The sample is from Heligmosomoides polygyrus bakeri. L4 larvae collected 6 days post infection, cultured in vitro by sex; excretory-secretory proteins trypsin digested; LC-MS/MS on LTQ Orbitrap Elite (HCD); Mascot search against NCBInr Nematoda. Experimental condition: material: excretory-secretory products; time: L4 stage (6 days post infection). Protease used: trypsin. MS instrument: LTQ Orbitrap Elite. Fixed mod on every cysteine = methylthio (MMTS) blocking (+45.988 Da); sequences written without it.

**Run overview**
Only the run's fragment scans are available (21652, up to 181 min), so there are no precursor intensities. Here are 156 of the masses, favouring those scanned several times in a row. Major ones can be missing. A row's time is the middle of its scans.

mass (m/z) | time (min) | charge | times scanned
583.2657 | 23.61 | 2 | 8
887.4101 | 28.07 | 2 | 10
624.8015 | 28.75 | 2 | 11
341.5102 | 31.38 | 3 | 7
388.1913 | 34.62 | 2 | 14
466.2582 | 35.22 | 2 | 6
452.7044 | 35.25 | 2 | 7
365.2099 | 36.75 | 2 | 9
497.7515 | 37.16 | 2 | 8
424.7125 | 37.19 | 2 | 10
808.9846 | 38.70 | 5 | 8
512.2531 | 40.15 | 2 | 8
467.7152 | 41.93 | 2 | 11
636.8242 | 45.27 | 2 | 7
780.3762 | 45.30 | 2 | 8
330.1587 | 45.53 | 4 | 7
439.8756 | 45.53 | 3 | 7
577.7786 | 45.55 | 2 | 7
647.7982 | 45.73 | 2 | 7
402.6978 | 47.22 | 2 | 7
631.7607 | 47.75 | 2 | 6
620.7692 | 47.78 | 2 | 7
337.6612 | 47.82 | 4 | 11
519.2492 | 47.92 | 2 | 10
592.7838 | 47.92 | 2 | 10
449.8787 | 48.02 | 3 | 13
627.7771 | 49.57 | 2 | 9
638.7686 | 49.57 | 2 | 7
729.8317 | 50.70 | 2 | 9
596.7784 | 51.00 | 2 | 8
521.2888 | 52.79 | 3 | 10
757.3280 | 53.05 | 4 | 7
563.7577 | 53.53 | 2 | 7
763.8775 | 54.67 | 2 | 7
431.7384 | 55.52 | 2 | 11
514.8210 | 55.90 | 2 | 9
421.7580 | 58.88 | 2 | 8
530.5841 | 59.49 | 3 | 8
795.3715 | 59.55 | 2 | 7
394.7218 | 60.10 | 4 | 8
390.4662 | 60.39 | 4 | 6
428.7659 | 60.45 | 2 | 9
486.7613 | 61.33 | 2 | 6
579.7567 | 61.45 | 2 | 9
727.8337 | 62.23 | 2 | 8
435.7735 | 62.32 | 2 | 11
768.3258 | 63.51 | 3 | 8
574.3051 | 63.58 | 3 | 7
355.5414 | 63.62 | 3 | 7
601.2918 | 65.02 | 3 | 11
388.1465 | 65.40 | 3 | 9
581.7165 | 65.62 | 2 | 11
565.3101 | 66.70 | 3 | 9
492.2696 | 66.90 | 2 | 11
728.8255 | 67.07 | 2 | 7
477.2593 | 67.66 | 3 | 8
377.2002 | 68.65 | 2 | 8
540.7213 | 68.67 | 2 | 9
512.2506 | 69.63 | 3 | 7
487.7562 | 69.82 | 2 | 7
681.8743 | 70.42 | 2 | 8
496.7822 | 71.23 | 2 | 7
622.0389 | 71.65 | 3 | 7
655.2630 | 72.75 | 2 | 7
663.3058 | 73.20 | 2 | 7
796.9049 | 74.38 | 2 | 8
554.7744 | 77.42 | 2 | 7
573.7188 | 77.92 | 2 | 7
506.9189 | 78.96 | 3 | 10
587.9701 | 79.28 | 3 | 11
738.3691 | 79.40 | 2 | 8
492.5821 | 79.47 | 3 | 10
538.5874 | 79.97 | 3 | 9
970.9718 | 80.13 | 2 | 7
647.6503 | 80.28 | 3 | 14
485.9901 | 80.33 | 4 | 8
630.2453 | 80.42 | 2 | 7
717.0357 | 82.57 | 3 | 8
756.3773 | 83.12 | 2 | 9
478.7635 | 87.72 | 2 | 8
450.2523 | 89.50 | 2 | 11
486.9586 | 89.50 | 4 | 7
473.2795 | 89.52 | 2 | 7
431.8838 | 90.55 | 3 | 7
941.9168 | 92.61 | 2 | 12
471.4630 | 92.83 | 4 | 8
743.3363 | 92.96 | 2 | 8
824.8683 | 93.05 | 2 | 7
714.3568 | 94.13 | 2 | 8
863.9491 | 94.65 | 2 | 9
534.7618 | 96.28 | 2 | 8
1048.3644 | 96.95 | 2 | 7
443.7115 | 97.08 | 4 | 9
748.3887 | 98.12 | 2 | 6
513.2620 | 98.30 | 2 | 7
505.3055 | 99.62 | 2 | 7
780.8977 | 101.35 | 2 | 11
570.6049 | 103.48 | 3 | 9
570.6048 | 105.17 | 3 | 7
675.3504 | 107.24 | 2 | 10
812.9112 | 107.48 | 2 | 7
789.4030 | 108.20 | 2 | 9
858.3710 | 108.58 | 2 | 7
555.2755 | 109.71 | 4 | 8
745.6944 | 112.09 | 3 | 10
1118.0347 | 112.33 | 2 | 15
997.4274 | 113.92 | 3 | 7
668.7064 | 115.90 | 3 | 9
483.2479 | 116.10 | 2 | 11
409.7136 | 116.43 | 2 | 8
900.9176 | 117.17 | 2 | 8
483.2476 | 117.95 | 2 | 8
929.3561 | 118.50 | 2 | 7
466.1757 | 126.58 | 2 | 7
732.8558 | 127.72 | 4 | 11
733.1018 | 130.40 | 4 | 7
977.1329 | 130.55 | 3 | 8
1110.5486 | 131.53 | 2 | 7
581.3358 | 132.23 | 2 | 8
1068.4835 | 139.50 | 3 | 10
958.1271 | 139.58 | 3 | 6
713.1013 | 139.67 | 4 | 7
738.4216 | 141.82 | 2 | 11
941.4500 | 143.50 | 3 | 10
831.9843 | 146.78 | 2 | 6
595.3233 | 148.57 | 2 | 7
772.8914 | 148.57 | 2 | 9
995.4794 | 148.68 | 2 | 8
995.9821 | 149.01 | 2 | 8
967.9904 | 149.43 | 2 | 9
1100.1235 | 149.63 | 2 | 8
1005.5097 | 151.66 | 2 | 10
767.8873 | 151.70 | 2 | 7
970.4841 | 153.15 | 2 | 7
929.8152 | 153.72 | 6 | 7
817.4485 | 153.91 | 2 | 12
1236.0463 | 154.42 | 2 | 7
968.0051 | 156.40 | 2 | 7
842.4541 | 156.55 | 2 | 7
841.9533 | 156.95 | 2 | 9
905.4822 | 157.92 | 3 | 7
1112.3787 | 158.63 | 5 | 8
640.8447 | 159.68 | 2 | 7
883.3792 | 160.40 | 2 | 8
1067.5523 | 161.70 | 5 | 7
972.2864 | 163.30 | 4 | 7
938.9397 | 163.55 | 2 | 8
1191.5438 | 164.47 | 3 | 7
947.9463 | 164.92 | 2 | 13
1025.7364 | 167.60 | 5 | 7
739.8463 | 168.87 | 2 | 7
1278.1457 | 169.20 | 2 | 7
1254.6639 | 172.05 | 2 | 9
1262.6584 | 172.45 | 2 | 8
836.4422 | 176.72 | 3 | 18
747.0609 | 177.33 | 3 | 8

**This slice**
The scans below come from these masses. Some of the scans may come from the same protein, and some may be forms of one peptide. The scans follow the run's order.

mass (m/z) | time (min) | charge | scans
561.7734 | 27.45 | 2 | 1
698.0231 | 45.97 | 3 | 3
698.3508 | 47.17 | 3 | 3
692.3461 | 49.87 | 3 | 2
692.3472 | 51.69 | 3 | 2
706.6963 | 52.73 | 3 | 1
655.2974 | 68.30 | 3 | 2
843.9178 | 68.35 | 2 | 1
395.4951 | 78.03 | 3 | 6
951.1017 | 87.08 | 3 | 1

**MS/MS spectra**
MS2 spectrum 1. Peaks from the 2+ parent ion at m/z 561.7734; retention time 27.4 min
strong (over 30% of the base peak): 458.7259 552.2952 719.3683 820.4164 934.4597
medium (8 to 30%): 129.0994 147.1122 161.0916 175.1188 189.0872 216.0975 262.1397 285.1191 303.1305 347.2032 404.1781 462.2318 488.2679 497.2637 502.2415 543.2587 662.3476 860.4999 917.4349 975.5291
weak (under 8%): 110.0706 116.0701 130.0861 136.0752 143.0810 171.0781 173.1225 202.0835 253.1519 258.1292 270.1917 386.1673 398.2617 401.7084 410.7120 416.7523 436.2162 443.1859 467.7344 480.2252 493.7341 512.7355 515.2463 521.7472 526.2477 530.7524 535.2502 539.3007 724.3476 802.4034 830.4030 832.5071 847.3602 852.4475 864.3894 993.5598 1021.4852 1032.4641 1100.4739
Fragment annotation:
- 175.1188: y1
- 347.2032: y3
- 462.2318: y4
- 662.3476: y6
- 719.3683: y7
- 820.4164: y8
- 410.7120: y8^2
- 934.4597: y9
- 467.7344: y9^2
- 1021.4852: y10
- 189.0872: b2
- 303.1305: b3
- 404.1781: b4
- 802.4034: y8-18
- 401.7084: y8-18^2
- 917.4349: y9-17
- 458.7259: y9-18^2
- 502.2415: y10-18^2
- 171.0781: b2-18
- 285.1191: b3-18
- 386.1673: b4-18
- 443.1859: b5-18
- 161.0916: a2
- 202.0835: SN internal
- 216.0975: NT internal
Sequence: TSNTGVTDTAR
Confidence: 99%
From: SCP domain-containing protein (A0A8L8JQ17)

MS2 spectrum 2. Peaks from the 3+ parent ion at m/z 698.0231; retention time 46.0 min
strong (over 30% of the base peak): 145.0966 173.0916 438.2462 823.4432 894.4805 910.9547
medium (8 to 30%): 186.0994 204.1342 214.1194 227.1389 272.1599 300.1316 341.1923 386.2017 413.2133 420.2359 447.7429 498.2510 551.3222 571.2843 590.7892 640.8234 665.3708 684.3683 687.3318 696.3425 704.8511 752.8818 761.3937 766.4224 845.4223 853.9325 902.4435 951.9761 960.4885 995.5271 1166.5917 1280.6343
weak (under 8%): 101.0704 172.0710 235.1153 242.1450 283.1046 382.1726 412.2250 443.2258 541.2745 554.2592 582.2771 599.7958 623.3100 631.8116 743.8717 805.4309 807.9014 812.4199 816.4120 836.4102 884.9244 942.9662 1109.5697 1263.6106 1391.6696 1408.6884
Fragment annotation:
- 204.1342: y2
- 341.1923: y3
- 438.2462: y4
- 665.3708: y6
- 766.4224: y7
- 823.4432: y8
- 412.2250: y8^2
- 894.4805: y9
- 447.7429: y9^2
- 995.5271: y10
- 1109.5697: y11
- 1166.5917: y12
- 1280.6343: y13
- 640.8234: y13^2
- 1408.6884: y14
- 704.8511: y14^2
- 761.3937: y15^2
- 853.9325: y17^2
- 910.9547: y18^2
- 960.4885: y19^2
- 173.0916: b2
- 272.1599: b3
- 386.2017: b4
- 443.2258: b5
- 571.2843: b6
- 684.3683: b7
- 812.4199: b8
- 420.2359: y4-18
- 805.4309: y8-18
- 1263.6106: y13-17
- 631.8116: y13-18^2
- 1391.6696: y14-17
- 696.3425: y14-17^2
- 752.8818: y15-17^2
- 816.4120: y16-18^2
- 845.4223: y17-17^2
- 902.4435: y18-17^2
- 951.9761: y19-17^2
- 554.2592: b6-17
- 145.0966: a2
- 172.0710: NG internal
- 214.1194: VN internal
- 300.1316: NGQ internal
- 413.2133: NGQL internal
- 101.0704: Q immonium
Sequence: TAVNGQLQNGNTAGTNLPHGK
Confidence: 99%
From: SCP domain-containing protein (A0A8L8JQ17)

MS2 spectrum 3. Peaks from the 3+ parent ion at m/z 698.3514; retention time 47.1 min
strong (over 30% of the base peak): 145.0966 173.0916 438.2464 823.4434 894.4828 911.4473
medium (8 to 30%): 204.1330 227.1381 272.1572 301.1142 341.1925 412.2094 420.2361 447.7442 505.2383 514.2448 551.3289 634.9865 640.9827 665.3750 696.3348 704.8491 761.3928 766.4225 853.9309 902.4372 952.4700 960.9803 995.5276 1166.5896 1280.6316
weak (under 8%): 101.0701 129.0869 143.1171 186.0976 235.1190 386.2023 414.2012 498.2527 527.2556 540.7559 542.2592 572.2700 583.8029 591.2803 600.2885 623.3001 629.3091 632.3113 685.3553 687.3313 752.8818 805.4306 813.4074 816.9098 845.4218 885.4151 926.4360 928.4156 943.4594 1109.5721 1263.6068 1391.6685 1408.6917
Against scan 2, this peptide measures about 0.98 Da heavier. Recurring here: scan 2's y10, y11, y12, y13, y14, y14^2, y15^2 and y17^2. Moved by the same mass, divided by the ion's charge: that scan's b6 to 572.2700, b7 to 685.3553, b8 to 813.4074, y18^2 to 911.4473, y19^2 to 960.9803.
Fragment annotation:
- 204.1330: y2
- 341.1925: y3
- 438.2464: y4
- 551.3289: y5
- 665.3750: y6
- 766.4225: y7
- 823.4434: y8
- 894.4828: y9
- 447.7442: y9^2
- 995.5276: y10
- 1109.5721: y11
- 1166.5896: y12
- 583.8029: y12^2
- 1280.6316: y13
- 1408.6917: y14
- 704.8491: y14^2
- 761.3928: y15^2
- 853.9309: y17^2
- 911.4473: y18^2
- 960.9803: y19^2
- 173.0916: b2
- 272.1572: b3
- 572.2700: b6
- 685.3553: b7
- 813.4074: b8
- 420.2361: y4-18
- 805.4306: y8-18
- 1263.6068: y13-17
- 632.3113: y13-17^2
- 1391.6685: y14-17
- 696.3348: y14-17^2
- 752.8818: y15-17^2
- 816.9098: y16-17^2
- 845.4218: y17-17^2
- 902.4372: y18-18^2
- 952.4700: y19-17^2
- 145.0966: a2
- 235.1190: PH internal
- 301.1142: N(deam)GQ internal
- 386.2023: GTNL internal
- 414.2012: N(deam)GQL internal
- 101.0701: Q immonium
Sequence: TAVN(deam)GQLQNGNTAGTNLPHGK
Confidence: 90%
Lower-ranked matches: TAVNGQ(deam)LQNGNTAGTNLPHGK, probability 5%
From: SCP domain-containing protein (A0A8L8JQ17)

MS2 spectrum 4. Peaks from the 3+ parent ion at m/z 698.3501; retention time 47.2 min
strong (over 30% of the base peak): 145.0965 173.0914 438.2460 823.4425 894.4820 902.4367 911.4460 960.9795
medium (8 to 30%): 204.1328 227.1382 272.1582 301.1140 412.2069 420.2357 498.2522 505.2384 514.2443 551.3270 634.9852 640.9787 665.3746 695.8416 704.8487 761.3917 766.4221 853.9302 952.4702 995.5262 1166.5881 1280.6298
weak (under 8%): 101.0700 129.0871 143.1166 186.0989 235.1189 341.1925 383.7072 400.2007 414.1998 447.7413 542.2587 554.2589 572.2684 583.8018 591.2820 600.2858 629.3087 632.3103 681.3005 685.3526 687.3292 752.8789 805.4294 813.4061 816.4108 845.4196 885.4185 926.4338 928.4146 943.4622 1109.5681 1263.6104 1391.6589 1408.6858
Same precursor as scan 3 and at about the same time. Shared peaks include that scan's y12^2, y13, y14, y14^2, y15^2, y17^2, y18^2 and y19^2.
Fragment annotation:
- 204.1328: y2
- 341.1925: y3
- 438.2460: y4
- 551.3270: y5
- 665.3746: y6
- 766.4221: y7
- 383.7072: y7^2
- 823.4425: y8
- 894.4820: y9
- 447.7413: y9^2
- 995.5262: y10
- 1109.5681: y11
- 1166.5881: y12
- 583.8018: y12^2
- 1280.6298: y13
- 1408.6858: y14
- 704.8487: y14^2
- 761.3917: y15^2
- 853.9302: y17^2
- 911.4460: y18^2
- 960.9795: y19^2
- 173.0914: b2
- 272.1582: b3
- 572.2684: b6
- 685.3526: b7
- 813.4061: b8
- 420.2357: y4-18
- 805.4294: y8-18
- 1263.6104: y13-17
- 632.3103: y13-17^2
- 1391.6589: y14-17
- 695.8416: y14-18^2
- 752.8789: y15-17^2
- 816.4108: y16-18^2
- 845.4196: y17-17^2
- 902.4367: y18-18^2
- 952.4702: y19-17^2
- 554.2589: b6-18
- 145.0965: a2
- 235.1189: PH internal
- 301.1140: N(deam)GQ internal
- 414.1998: N(deam)GQL internal
- 101.0700: Q immonium
Sequence: TAVN(deam)GQLQNGNTAGTNLPHGK
Confidence: 98%
From: SCP domain-containing protein (A0A8L8JQ17)

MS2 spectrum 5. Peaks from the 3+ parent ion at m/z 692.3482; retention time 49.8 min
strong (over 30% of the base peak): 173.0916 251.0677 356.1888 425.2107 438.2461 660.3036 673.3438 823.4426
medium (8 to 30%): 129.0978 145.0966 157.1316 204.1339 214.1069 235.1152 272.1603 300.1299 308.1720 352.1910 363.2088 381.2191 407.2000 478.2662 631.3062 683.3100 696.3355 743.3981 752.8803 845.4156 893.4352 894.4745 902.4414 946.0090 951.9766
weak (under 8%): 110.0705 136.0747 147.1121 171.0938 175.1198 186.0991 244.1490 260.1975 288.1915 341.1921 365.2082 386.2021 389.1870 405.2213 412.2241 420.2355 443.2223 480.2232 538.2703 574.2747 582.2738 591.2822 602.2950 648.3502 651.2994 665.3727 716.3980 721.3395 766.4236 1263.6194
Fragment annotation:
- 147.1121: y1
- 204.1339: y2
- 341.1921: y3
- 438.2461: y4
- 665.3727: y6
- 766.4236: y7
- 823.4426: y8
- 412.2241: y8^2
- 894.4745: y9
- 1263.6194: y13
- 696.3355: y14^2
- 752.8803: y15^2
- 845.4156: y17^2
- 902.4414: y18^2
- 951.9766: y19^2
- 173.0916: b2
- 272.1603: b3
- 386.2021: b4
- 443.2223: b5
- 420.2355: y4-18
- 648.3502: y6-17
- 893.4352: y18-18^2
- 425.2107: b5-18
- 145.0966: a2
- 300.1299: NGQ internal
- 405.2213: LPHG internal
- 110.0705: H immonium
Sequence: TAVNGQLQN(-nh3)GNTAGTNLPHGK
Confidence: 35%
Lower-ranked matches: TAVNGQLQNGN(-nh3)TAGTNLPHGK, probability 35%; TAVNGQLQ(-nh3)NGNTAGTNLPHGK, probability 5%
From: SCP domain-containing protein (A0A8L8JQ17), if the peptide is right

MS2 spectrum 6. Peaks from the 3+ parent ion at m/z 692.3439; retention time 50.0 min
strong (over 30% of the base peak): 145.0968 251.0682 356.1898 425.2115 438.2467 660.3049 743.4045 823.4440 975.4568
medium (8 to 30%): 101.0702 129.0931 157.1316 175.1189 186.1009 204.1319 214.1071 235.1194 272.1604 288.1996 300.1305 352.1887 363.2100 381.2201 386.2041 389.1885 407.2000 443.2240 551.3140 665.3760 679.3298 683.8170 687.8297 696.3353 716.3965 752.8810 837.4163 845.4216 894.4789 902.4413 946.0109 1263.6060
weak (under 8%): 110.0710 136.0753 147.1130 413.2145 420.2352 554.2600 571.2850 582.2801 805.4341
Fragment annotation:
- 147.1130: y1
- 204.1319: y2
- 438.2467: y4
- 665.3760: y6
- 823.4440: y8
- 894.4789: y9
- 1263.6060: y13
- 696.3353: y14^2
- 752.8810: y15^2
- 845.4216: y17^2
- 902.4413: y18^2
- 272.1604: b3
- 386.2041: b4
- 443.2240: b5
- 571.2850: b6
- 420.2352: y4-18
- 805.4341: y8-18
- 687.8297: y14-17^2
- 425.2115: b5-18
- 554.2600: b6-17
- 145.0968: a2
- 235.1194: PH internal
- 300.1305: NGQ internal
- 413.2145: NGQL internal
- 101.0702: Q immonium
- 110.0710: H immonium
Sequence: TAVNGQLQN(-nh3)GNTAGTNLPHGK
Confidence: 35%
Lower-ranked matches: TAVNGQLQNGN(-nh3)TAGTNLPHGK, probability 35%; TAVNGQLQ(-nh3)NGNTAGTNLPHGK, probability 5%
From: SCP domain-containing protein (A0A8L8JQ17), if the peptide is right

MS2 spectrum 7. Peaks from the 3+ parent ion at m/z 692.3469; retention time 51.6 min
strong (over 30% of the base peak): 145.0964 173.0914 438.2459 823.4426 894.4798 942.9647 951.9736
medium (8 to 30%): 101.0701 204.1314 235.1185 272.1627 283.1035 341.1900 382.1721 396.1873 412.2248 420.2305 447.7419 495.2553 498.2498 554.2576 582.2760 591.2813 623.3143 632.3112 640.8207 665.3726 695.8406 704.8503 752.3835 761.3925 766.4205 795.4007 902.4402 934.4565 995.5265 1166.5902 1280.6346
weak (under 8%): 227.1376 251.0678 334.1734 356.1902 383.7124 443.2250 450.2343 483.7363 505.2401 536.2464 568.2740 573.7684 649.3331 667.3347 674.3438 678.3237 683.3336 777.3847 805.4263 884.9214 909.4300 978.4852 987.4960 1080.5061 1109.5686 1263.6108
Relative to scan 2, the neutral mass is about 17.03 Da lighter. Recurring here: that scan's y9^2, y10, y11, y12, y13, y13^2, y14^2 and y15^2. Shifted by that mass, divided by the ion's charge: scan 2's b6 to 554.2576, b7 to 667.3347, b8 to 795.4007, y18^2 to 902.4402, y19^2 to 951.9736.
Fragment annotation:
- 204.1314: y2
- 341.1900: y3
- 438.2459: y4
- 665.3726: y6
- 766.4205: y7
- 383.7124: y7^2
- 823.4426: y8
- 412.2248: y8^2
- 894.4798: y9
- 447.7419: y9^2
- 995.5265: y10
- 1109.5686: y11
- 1166.5902: y12
- 1280.6346: y13
- 640.8207: y13^2
- 704.8503: y14^2
- 761.3925: y15^2
- 902.4402: y18^2
- 951.9736: y19^2
- 987.4960: y20^2
- 173.0914: b2
- 272.1627: b3
- 443.2250: b5
- 554.2576: b6
- 667.3347: b7
- 795.4007: b8
- 1080.5061: b11
- 805.4263: y8-18
- 1263.6108: y13-17
- 632.3112: y13-17^2
- 695.8406: y14-18^2
- 752.3835: y15-18^2
- 942.9647: y19-18^2
- 536.2464: b6-18
- 649.3331: b7-18
- 777.3847: b8-18
- 145.0964: a2
- 235.1185: PH internal
- 283.1035: NGQ(-nh3) internal
- 356.1902: LQN internal
- 382.1721: VNGQ(-nh3) internal
- 396.1873: NGQ(-nh3)L internal
- 101.0701: Q immonium
Sequence: TAVNGQ(-nh3)LQNGNTAGTNLPHGK
Confidence: 70%
Lower-ranked matches: TAVN(-nh3)GQLQNGNTAGTNLPHGK, probability 20%
From: SCP domain-containing protein (A0A8L8JQ17)

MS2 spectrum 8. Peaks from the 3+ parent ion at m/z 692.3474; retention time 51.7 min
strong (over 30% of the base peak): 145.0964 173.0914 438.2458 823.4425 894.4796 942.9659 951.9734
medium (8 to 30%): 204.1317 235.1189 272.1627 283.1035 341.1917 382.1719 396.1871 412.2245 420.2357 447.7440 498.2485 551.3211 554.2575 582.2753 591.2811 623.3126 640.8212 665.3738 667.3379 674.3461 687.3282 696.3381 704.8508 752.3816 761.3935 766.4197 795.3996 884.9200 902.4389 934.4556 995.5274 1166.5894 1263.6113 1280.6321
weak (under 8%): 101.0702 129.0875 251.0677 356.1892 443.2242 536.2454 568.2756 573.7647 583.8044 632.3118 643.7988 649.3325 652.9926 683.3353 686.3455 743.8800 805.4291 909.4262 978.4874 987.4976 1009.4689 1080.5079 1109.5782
Against scan 2, the neutral mass is about 17.03 Da lighter. The peaks in common include that scan's y9^2, y10, y11, y12, y13, y13^2, y14^2 and y15^2. Shifted by that mass, divided by the ion's charge: scan 2's b6 to 554.2575, b7 to 667.3379, b8 to 795.3996, y18^2 to 902.4389, y19^2 to 951.9734.
Fragment annotation:
- 204.1317: y2
- 341.1917: y3
- 438.2458: y4
- 665.3738: y6
- 766.4197: y7
- 823.4425: y8
- 412.2245: y8^2
- 894.4796: y9
- 447.7440: y9^2
- 995.5274: y10
- 1109.5782: y11
- 1166.5894: y12
- 583.8044: y12^2
- 1280.6321: y13
- 640.8212: y13^2
- 704.8508: y14^2
- 761.3935: y15^2
- 902.4389: y18^2
- 951.9734: y19^2
- 987.4976: y20^2
- 173.0914: b2
- 272.1627: b3
- 443.2242: b5
- 554.2575: b6
- 667.3379: b7
- 795.3996: b8
- 1080.5079: b11
- 420.2357: y4-18
- 805.4291: y8-18
- 1263.6113: y13-17
- 632.3118: y13-17^2
- 696.3381: y14-17^2
- 752.3816: y15-18^2
- 942.9659: y19-18^2
- 536.2454: b6-18
- 649.3325: b7-18
- 145.0964: a2
- 686.3455: precursor-18^3
- 235.1189: PH internal
- 283.1035: NGQ(-nh3) internal
- 382.1719: VNGQ(-nh3) internal
- 396.1871: NGQ(-nh3)L internal
- 101.0702: Q immonium
Sequence: TAVNGQ(-nh3)LQNGNTAGTNLPHGK
Confidence: 70%
Lower-ranked matches: TAVN(-nh3)GQLQNGNTAGTNLPHGK, probability 20%
From: SCP domain-containing protein (A0A8L8JQ17)

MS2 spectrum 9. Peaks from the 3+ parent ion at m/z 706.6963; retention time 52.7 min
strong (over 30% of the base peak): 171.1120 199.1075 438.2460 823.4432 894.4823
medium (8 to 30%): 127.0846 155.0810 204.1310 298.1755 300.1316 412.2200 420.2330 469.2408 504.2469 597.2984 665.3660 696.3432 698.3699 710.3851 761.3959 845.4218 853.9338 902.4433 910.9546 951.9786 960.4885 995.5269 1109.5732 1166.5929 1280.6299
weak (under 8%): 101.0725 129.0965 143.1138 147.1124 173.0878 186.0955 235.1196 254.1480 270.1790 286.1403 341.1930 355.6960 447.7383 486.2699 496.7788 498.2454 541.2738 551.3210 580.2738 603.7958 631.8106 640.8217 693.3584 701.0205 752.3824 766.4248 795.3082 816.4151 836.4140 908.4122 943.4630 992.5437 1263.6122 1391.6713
Compared with scan 2, the neutral mass is about 26.02 Da heavier. Recurring here: that scan's y11, y12, y13, y13^2, y15^2, y17^2, y18^2 and y19^2. Shifted by that mass: scan 2's b2 to 199.1075, b3 to 298.1755, b4 to 412.2200, b5 to 469.2408, b6 to 597.2984.
Fragment annotation:
- 147.1124: y1
- 204.1310: y2
- 341.1930: y3
- 438.2460: y4
- 665.3660: y6
- 766.4248: y7
- 823.4432: y8
- 894.4823: y9
- 447.7383: y9^2
- 995.5269: y10
- 1109.5732: y11
- 1166.5929: y12
- 1280.6299: y13
- 640.8217: y13^2
- 761.3959: y15^2
- 853.9338: y17^2
- 910.9546: y18^2
- 960.4885: y19^2
- 199.1075: b2
- 298.1755: b3
- 412.2200: b4
- 469.2408: b5
- 597.2984: b6
- 710.3851: b7
- 420.2330: y4-18
- 1263.6122: y13-17
- 631.8106: y13-18^2
- 1391.6713: y14-17
- 696.3432: y14-17^2
- 752.3824: y15-18^2
- 816.4151: y16-18^2
- 845.4218: y17-17^2
- 902.4433: y18-17^2
- 951.9786: y19-17^2
- 580.2738: b6-17
- 693.3584: b7-17
- 171.1120: a2
- 270.1790: a3
- 701.0205: precursor-17^3
- 235.1196: PH internal
- 300.1316: NGQ internal
- 101.0725: Q immonium
Sequence: (+26)-TAVNGQLQNGNTAGTNLPHGK
Confidence: 85%
From: SCP domain-containing protein (A0A8L8JQ17)

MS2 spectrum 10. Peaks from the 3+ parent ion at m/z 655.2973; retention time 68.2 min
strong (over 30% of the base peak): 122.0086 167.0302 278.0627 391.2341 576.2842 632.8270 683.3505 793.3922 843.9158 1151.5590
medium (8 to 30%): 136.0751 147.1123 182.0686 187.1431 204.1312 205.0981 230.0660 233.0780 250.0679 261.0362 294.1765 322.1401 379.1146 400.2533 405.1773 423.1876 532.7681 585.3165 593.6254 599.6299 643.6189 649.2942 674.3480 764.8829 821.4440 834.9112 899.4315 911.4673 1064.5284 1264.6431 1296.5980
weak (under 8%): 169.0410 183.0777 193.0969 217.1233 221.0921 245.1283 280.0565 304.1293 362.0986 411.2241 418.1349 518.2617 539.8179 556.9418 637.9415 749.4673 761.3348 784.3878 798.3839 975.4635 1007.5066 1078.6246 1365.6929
Fragment annotation:
- 147.1123: y1
- 391.2341: y3
- 585.3165: y5
- 821.4440: y7
- 411.2241: y7^2
- 1007.5066: y9
- 1064.5284: y10
- 532.7681: y10^2
- 1151.5590: y11
- 576.2842: y11^2
- 1264.6431: y12
- 632.8270: y12^2
- 1365.6929: y13
- 683.3505: y13^2
- 764.8829: y14^2
- 793.3922: y15^2
- 843.9158: y16^2
- 278.0627: b2
- 379.1146: b3
- 674.3480: y13-18^2
- 784.3878: y15-18^2
- 834.9112: y16-18^2
- 899.4315: y17-17^2
- 261.0362: b2-17
- 122.0086: a1
- 250.0679: a2
- 649.2942: precursor-18^3
- 193.0969: GY-28 internal
- 221.0921: GY internal
- 245.1283: PF internal
- 304.1293: TGY-18 internal
- 322.1401: TGY internal
- 423.1876: TGYT internal
- 136.0751: Y immonium
Sequence: CQTGYTLSGGEHVGHPFK
Confidence: 99%
From: Sushi domain-containing protein (HPBE_LOCUS13571, A0A183FY74)

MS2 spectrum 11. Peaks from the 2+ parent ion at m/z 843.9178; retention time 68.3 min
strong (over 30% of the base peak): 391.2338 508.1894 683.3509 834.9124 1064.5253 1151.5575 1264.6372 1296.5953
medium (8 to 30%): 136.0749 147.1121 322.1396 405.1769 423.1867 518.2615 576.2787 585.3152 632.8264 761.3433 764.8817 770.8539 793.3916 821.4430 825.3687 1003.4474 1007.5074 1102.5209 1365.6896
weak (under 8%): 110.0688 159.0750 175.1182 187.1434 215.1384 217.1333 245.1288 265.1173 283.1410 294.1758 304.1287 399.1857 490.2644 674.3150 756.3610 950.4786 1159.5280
Relative to scan 10, the neutral mass is about 277.05 Da lighter. The peaks in common include that scan's y11, y11^2, y12, y12^2, y13, y13^2, y14^2 and y15^2.
Fragment annotation:
- 147.1121: y1
- 294.1758: y2
- 391.2338: y3
- 585.3152: y5
- 821.4430: y7
- 950.4786: y8
- 1007.5074: y9
- 1064.5253: y10
- 1151.5575: y11
- 576.2787: y11^2
- 1264.6372: y12
- 632.8264: y12^2
- 1365.6896: y13
- 683.3509: y13^2
- 764.8817: y14^2
- 793.3916: y15^2
- 159.0750: b2
- 322.1396: b3
- 423.1867: b4
- 1003.4474: b10
- 1102.5209: b11
- 1159.5280: b12
- 1296.5953: b13
- 770.8539: b15^2
- 756.3610: y14-17^2
- 304.1287: b3-18
- 405.1769: b4-18
- 518.2615: b5-18
- 834.9124: precursor-18^2
- 187.1434: TL-28 internal
- 215.1384: TL internal
- 217.1333: PF-28 internal
- 245.1288: PF internal
- 265.1173: YT internal
- 110.0688: H immonium
- 136.0749: Y immonium
Sequence: TGYTLSGGEHVGHPFK
Confidence: 99%
From: Sushi domain-containing protein (HPBE_LOCUS13571, A0A183FY74)

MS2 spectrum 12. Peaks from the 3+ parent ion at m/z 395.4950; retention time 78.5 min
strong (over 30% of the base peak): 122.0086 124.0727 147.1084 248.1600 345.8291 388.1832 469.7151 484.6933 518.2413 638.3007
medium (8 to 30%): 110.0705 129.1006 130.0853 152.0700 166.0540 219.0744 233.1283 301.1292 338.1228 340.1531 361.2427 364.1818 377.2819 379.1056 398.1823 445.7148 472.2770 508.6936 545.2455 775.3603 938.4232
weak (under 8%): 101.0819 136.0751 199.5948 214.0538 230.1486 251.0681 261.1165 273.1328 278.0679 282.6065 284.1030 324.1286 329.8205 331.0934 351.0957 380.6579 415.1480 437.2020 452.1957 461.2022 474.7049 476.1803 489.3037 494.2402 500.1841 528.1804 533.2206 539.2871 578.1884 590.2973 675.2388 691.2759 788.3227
Fragment annotation:
- 248.1600: y2
- 361.2427: y3
- 489.3037: y4
- 638.3007: y5
- 775.3603: y6
- 388.1832: y6^2
- 938.4232: y7
- 469.7151: y7^2
- 518.2413: y8^2
- 345.8291: y8^3
- 130.0853: y1-17
- 230.1486: y2-18
- 472.2770: y4-17
- 461.2022: y7-17^2
- 122.0086: a1
- 398.1823: PYH internal
- 578.1884: YHCQ internal
- 675.2388: PYHCQ internal
- 788.3227: PYHCQL internal
- 110.0705: H immonium
- 136.0751: Y immonium
Sequence: CPYHCQLTK
Confidence: 99%
From: Sushi domain-containing protein (HPBE_LOCUS13571, A0A183FY74)

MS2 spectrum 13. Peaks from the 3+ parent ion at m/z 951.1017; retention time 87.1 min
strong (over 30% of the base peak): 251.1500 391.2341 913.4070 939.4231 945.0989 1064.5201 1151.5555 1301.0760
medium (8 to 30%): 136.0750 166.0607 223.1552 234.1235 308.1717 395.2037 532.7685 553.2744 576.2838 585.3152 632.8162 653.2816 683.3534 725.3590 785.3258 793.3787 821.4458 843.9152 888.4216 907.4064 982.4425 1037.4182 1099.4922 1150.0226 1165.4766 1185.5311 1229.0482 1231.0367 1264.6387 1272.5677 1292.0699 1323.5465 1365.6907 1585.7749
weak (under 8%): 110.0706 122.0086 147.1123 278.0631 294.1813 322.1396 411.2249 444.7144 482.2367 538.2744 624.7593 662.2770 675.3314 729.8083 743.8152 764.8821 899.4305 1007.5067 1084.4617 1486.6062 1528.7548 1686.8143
Against scan 10, the neutral mass is about 887.41 Da heavier. The peaks in common include scan 10's y10^2, y11, y11^2, y12, y13, y13^2, y14^2 and y16^2. Moved by the same mass: that scan's b2 to 1165.4766 (b11 here).
Fragment annotation:
- 147.1123: y1
- 294.1813: y2
- 391.2341: y3
- 585.3152: y5
- 821.4458: y7
- 411.2249: y7^2
- 1007.5067: y9
- 1064.5201: y10
- 532.7685: y10^2
- 1151.5555: y11
- 576.2838: y11^2
- 1264.6387: y12
- 1365.6907: y13
- 683.3534: y13^2
- 1528.7548: y14
- 764.8821: y14^2
- 1585.7749: y15
- 1686.8143: y16
- 843.9152: y16^2
- 982.4425: y18^2
- 1099.4922: y20^2
- 1150.0226: y21^2
- 1185.5311: y22^2
- 1229.0482: y23^2
- 1272.5677: y24^2
- 1301.0760: y25^2
- 913.4070: y26^3
- 251.1500: b2
- 308.1717: b3
- 395.2037: b4
- 482.2367: b5
- 553.2744: b6
- 725.3590: b8
- 888.4216: b9
- 444.7144: b9^2
- 1037.4182: b10
- 1165.4766: b11
- 1323.5465: b13
- 662.2770: b13^2
- 1486.6062: b14
- 743.8152: b14^2
- 1084.4617: b21^2
- 1231.0367: b24^2
- 899.4305: y17-17^2
- 1292.0699: y25-18^2
- 624.7593: b12-18^2
- 785.3258: b15-18^2
- 223.1552: a2
- 945.0989: precursor-18^3
- 278.0631: CQ internal
- 322.1396: TGY internal
- 110.0706: H immonium
- 136.0750: Y immonium
Sequence: LHGSSATAYCQTGYTLSGGEHVGHPFK
Confidence: 99%
From: Sushi domain-containing protein (HPBE_LOCUS13571, A0A183FY74)

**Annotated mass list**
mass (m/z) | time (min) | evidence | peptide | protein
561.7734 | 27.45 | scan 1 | TSNTGVTDTAR | SCP domain-containing protein (A0A8L8JQ17)
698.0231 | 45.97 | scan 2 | TAVNGQLQNGNTAGTNLPHGK | SCP domain-containing protein (A0A8L8JQ17)
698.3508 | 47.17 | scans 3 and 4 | TAVN(deam)GQLQNGNTAGTNLPHGK | SCP domain-containing protein (A0A8L8JQ17)
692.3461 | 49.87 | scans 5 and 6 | TAVNGQLQN(-nh3)GNTAGTNLPHGK (only a guess) | SCP domain-containing protein (A0A8L8JQ17), if the peptide is right
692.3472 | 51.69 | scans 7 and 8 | TAVNGQ(-nh3)LQNGNTAGTNLPHGK (site uncertain) | SCP domain-containing protein (A0A8L8JQ17)
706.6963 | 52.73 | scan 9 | (+26)-TAVNGQLQNGNTAGTNLPHGK | SCP domain-containing protein (A0A8L8JQ17)
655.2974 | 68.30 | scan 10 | CQTGYTLSGGEHVGHPFK | Sushi domain-containing protein (A0A183FY74)
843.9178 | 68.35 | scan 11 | TGYTLSGGEHVGHPFK | Sushi domain-containing protein (A0A183FY74)
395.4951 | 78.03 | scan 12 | CPYHCQLTK | Sushi domain-containing protein (A0A183FY74)
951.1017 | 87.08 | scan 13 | LHGSSATAYCQTGYTLSGGEHVGHPFK | Sushi domain-containing protein (A0A183FY74)

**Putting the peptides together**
- Scans 1, 2, 3, 4, 7, 8 and 9: 2 peptides of SCP domain-containing protein (A0A8L8JQ17). These scans cover residues 22-32 and 45-65 of its 457 residues. Scans 5 and 6 may belong here too.
- Scans 10, 11, 12 and 13: 4 peptides of Sushi domain-containing protein (HPBE_LOCUS13571, A0A183FY74). These scans cover residues 77-85 and 107-133 of its 150 residues.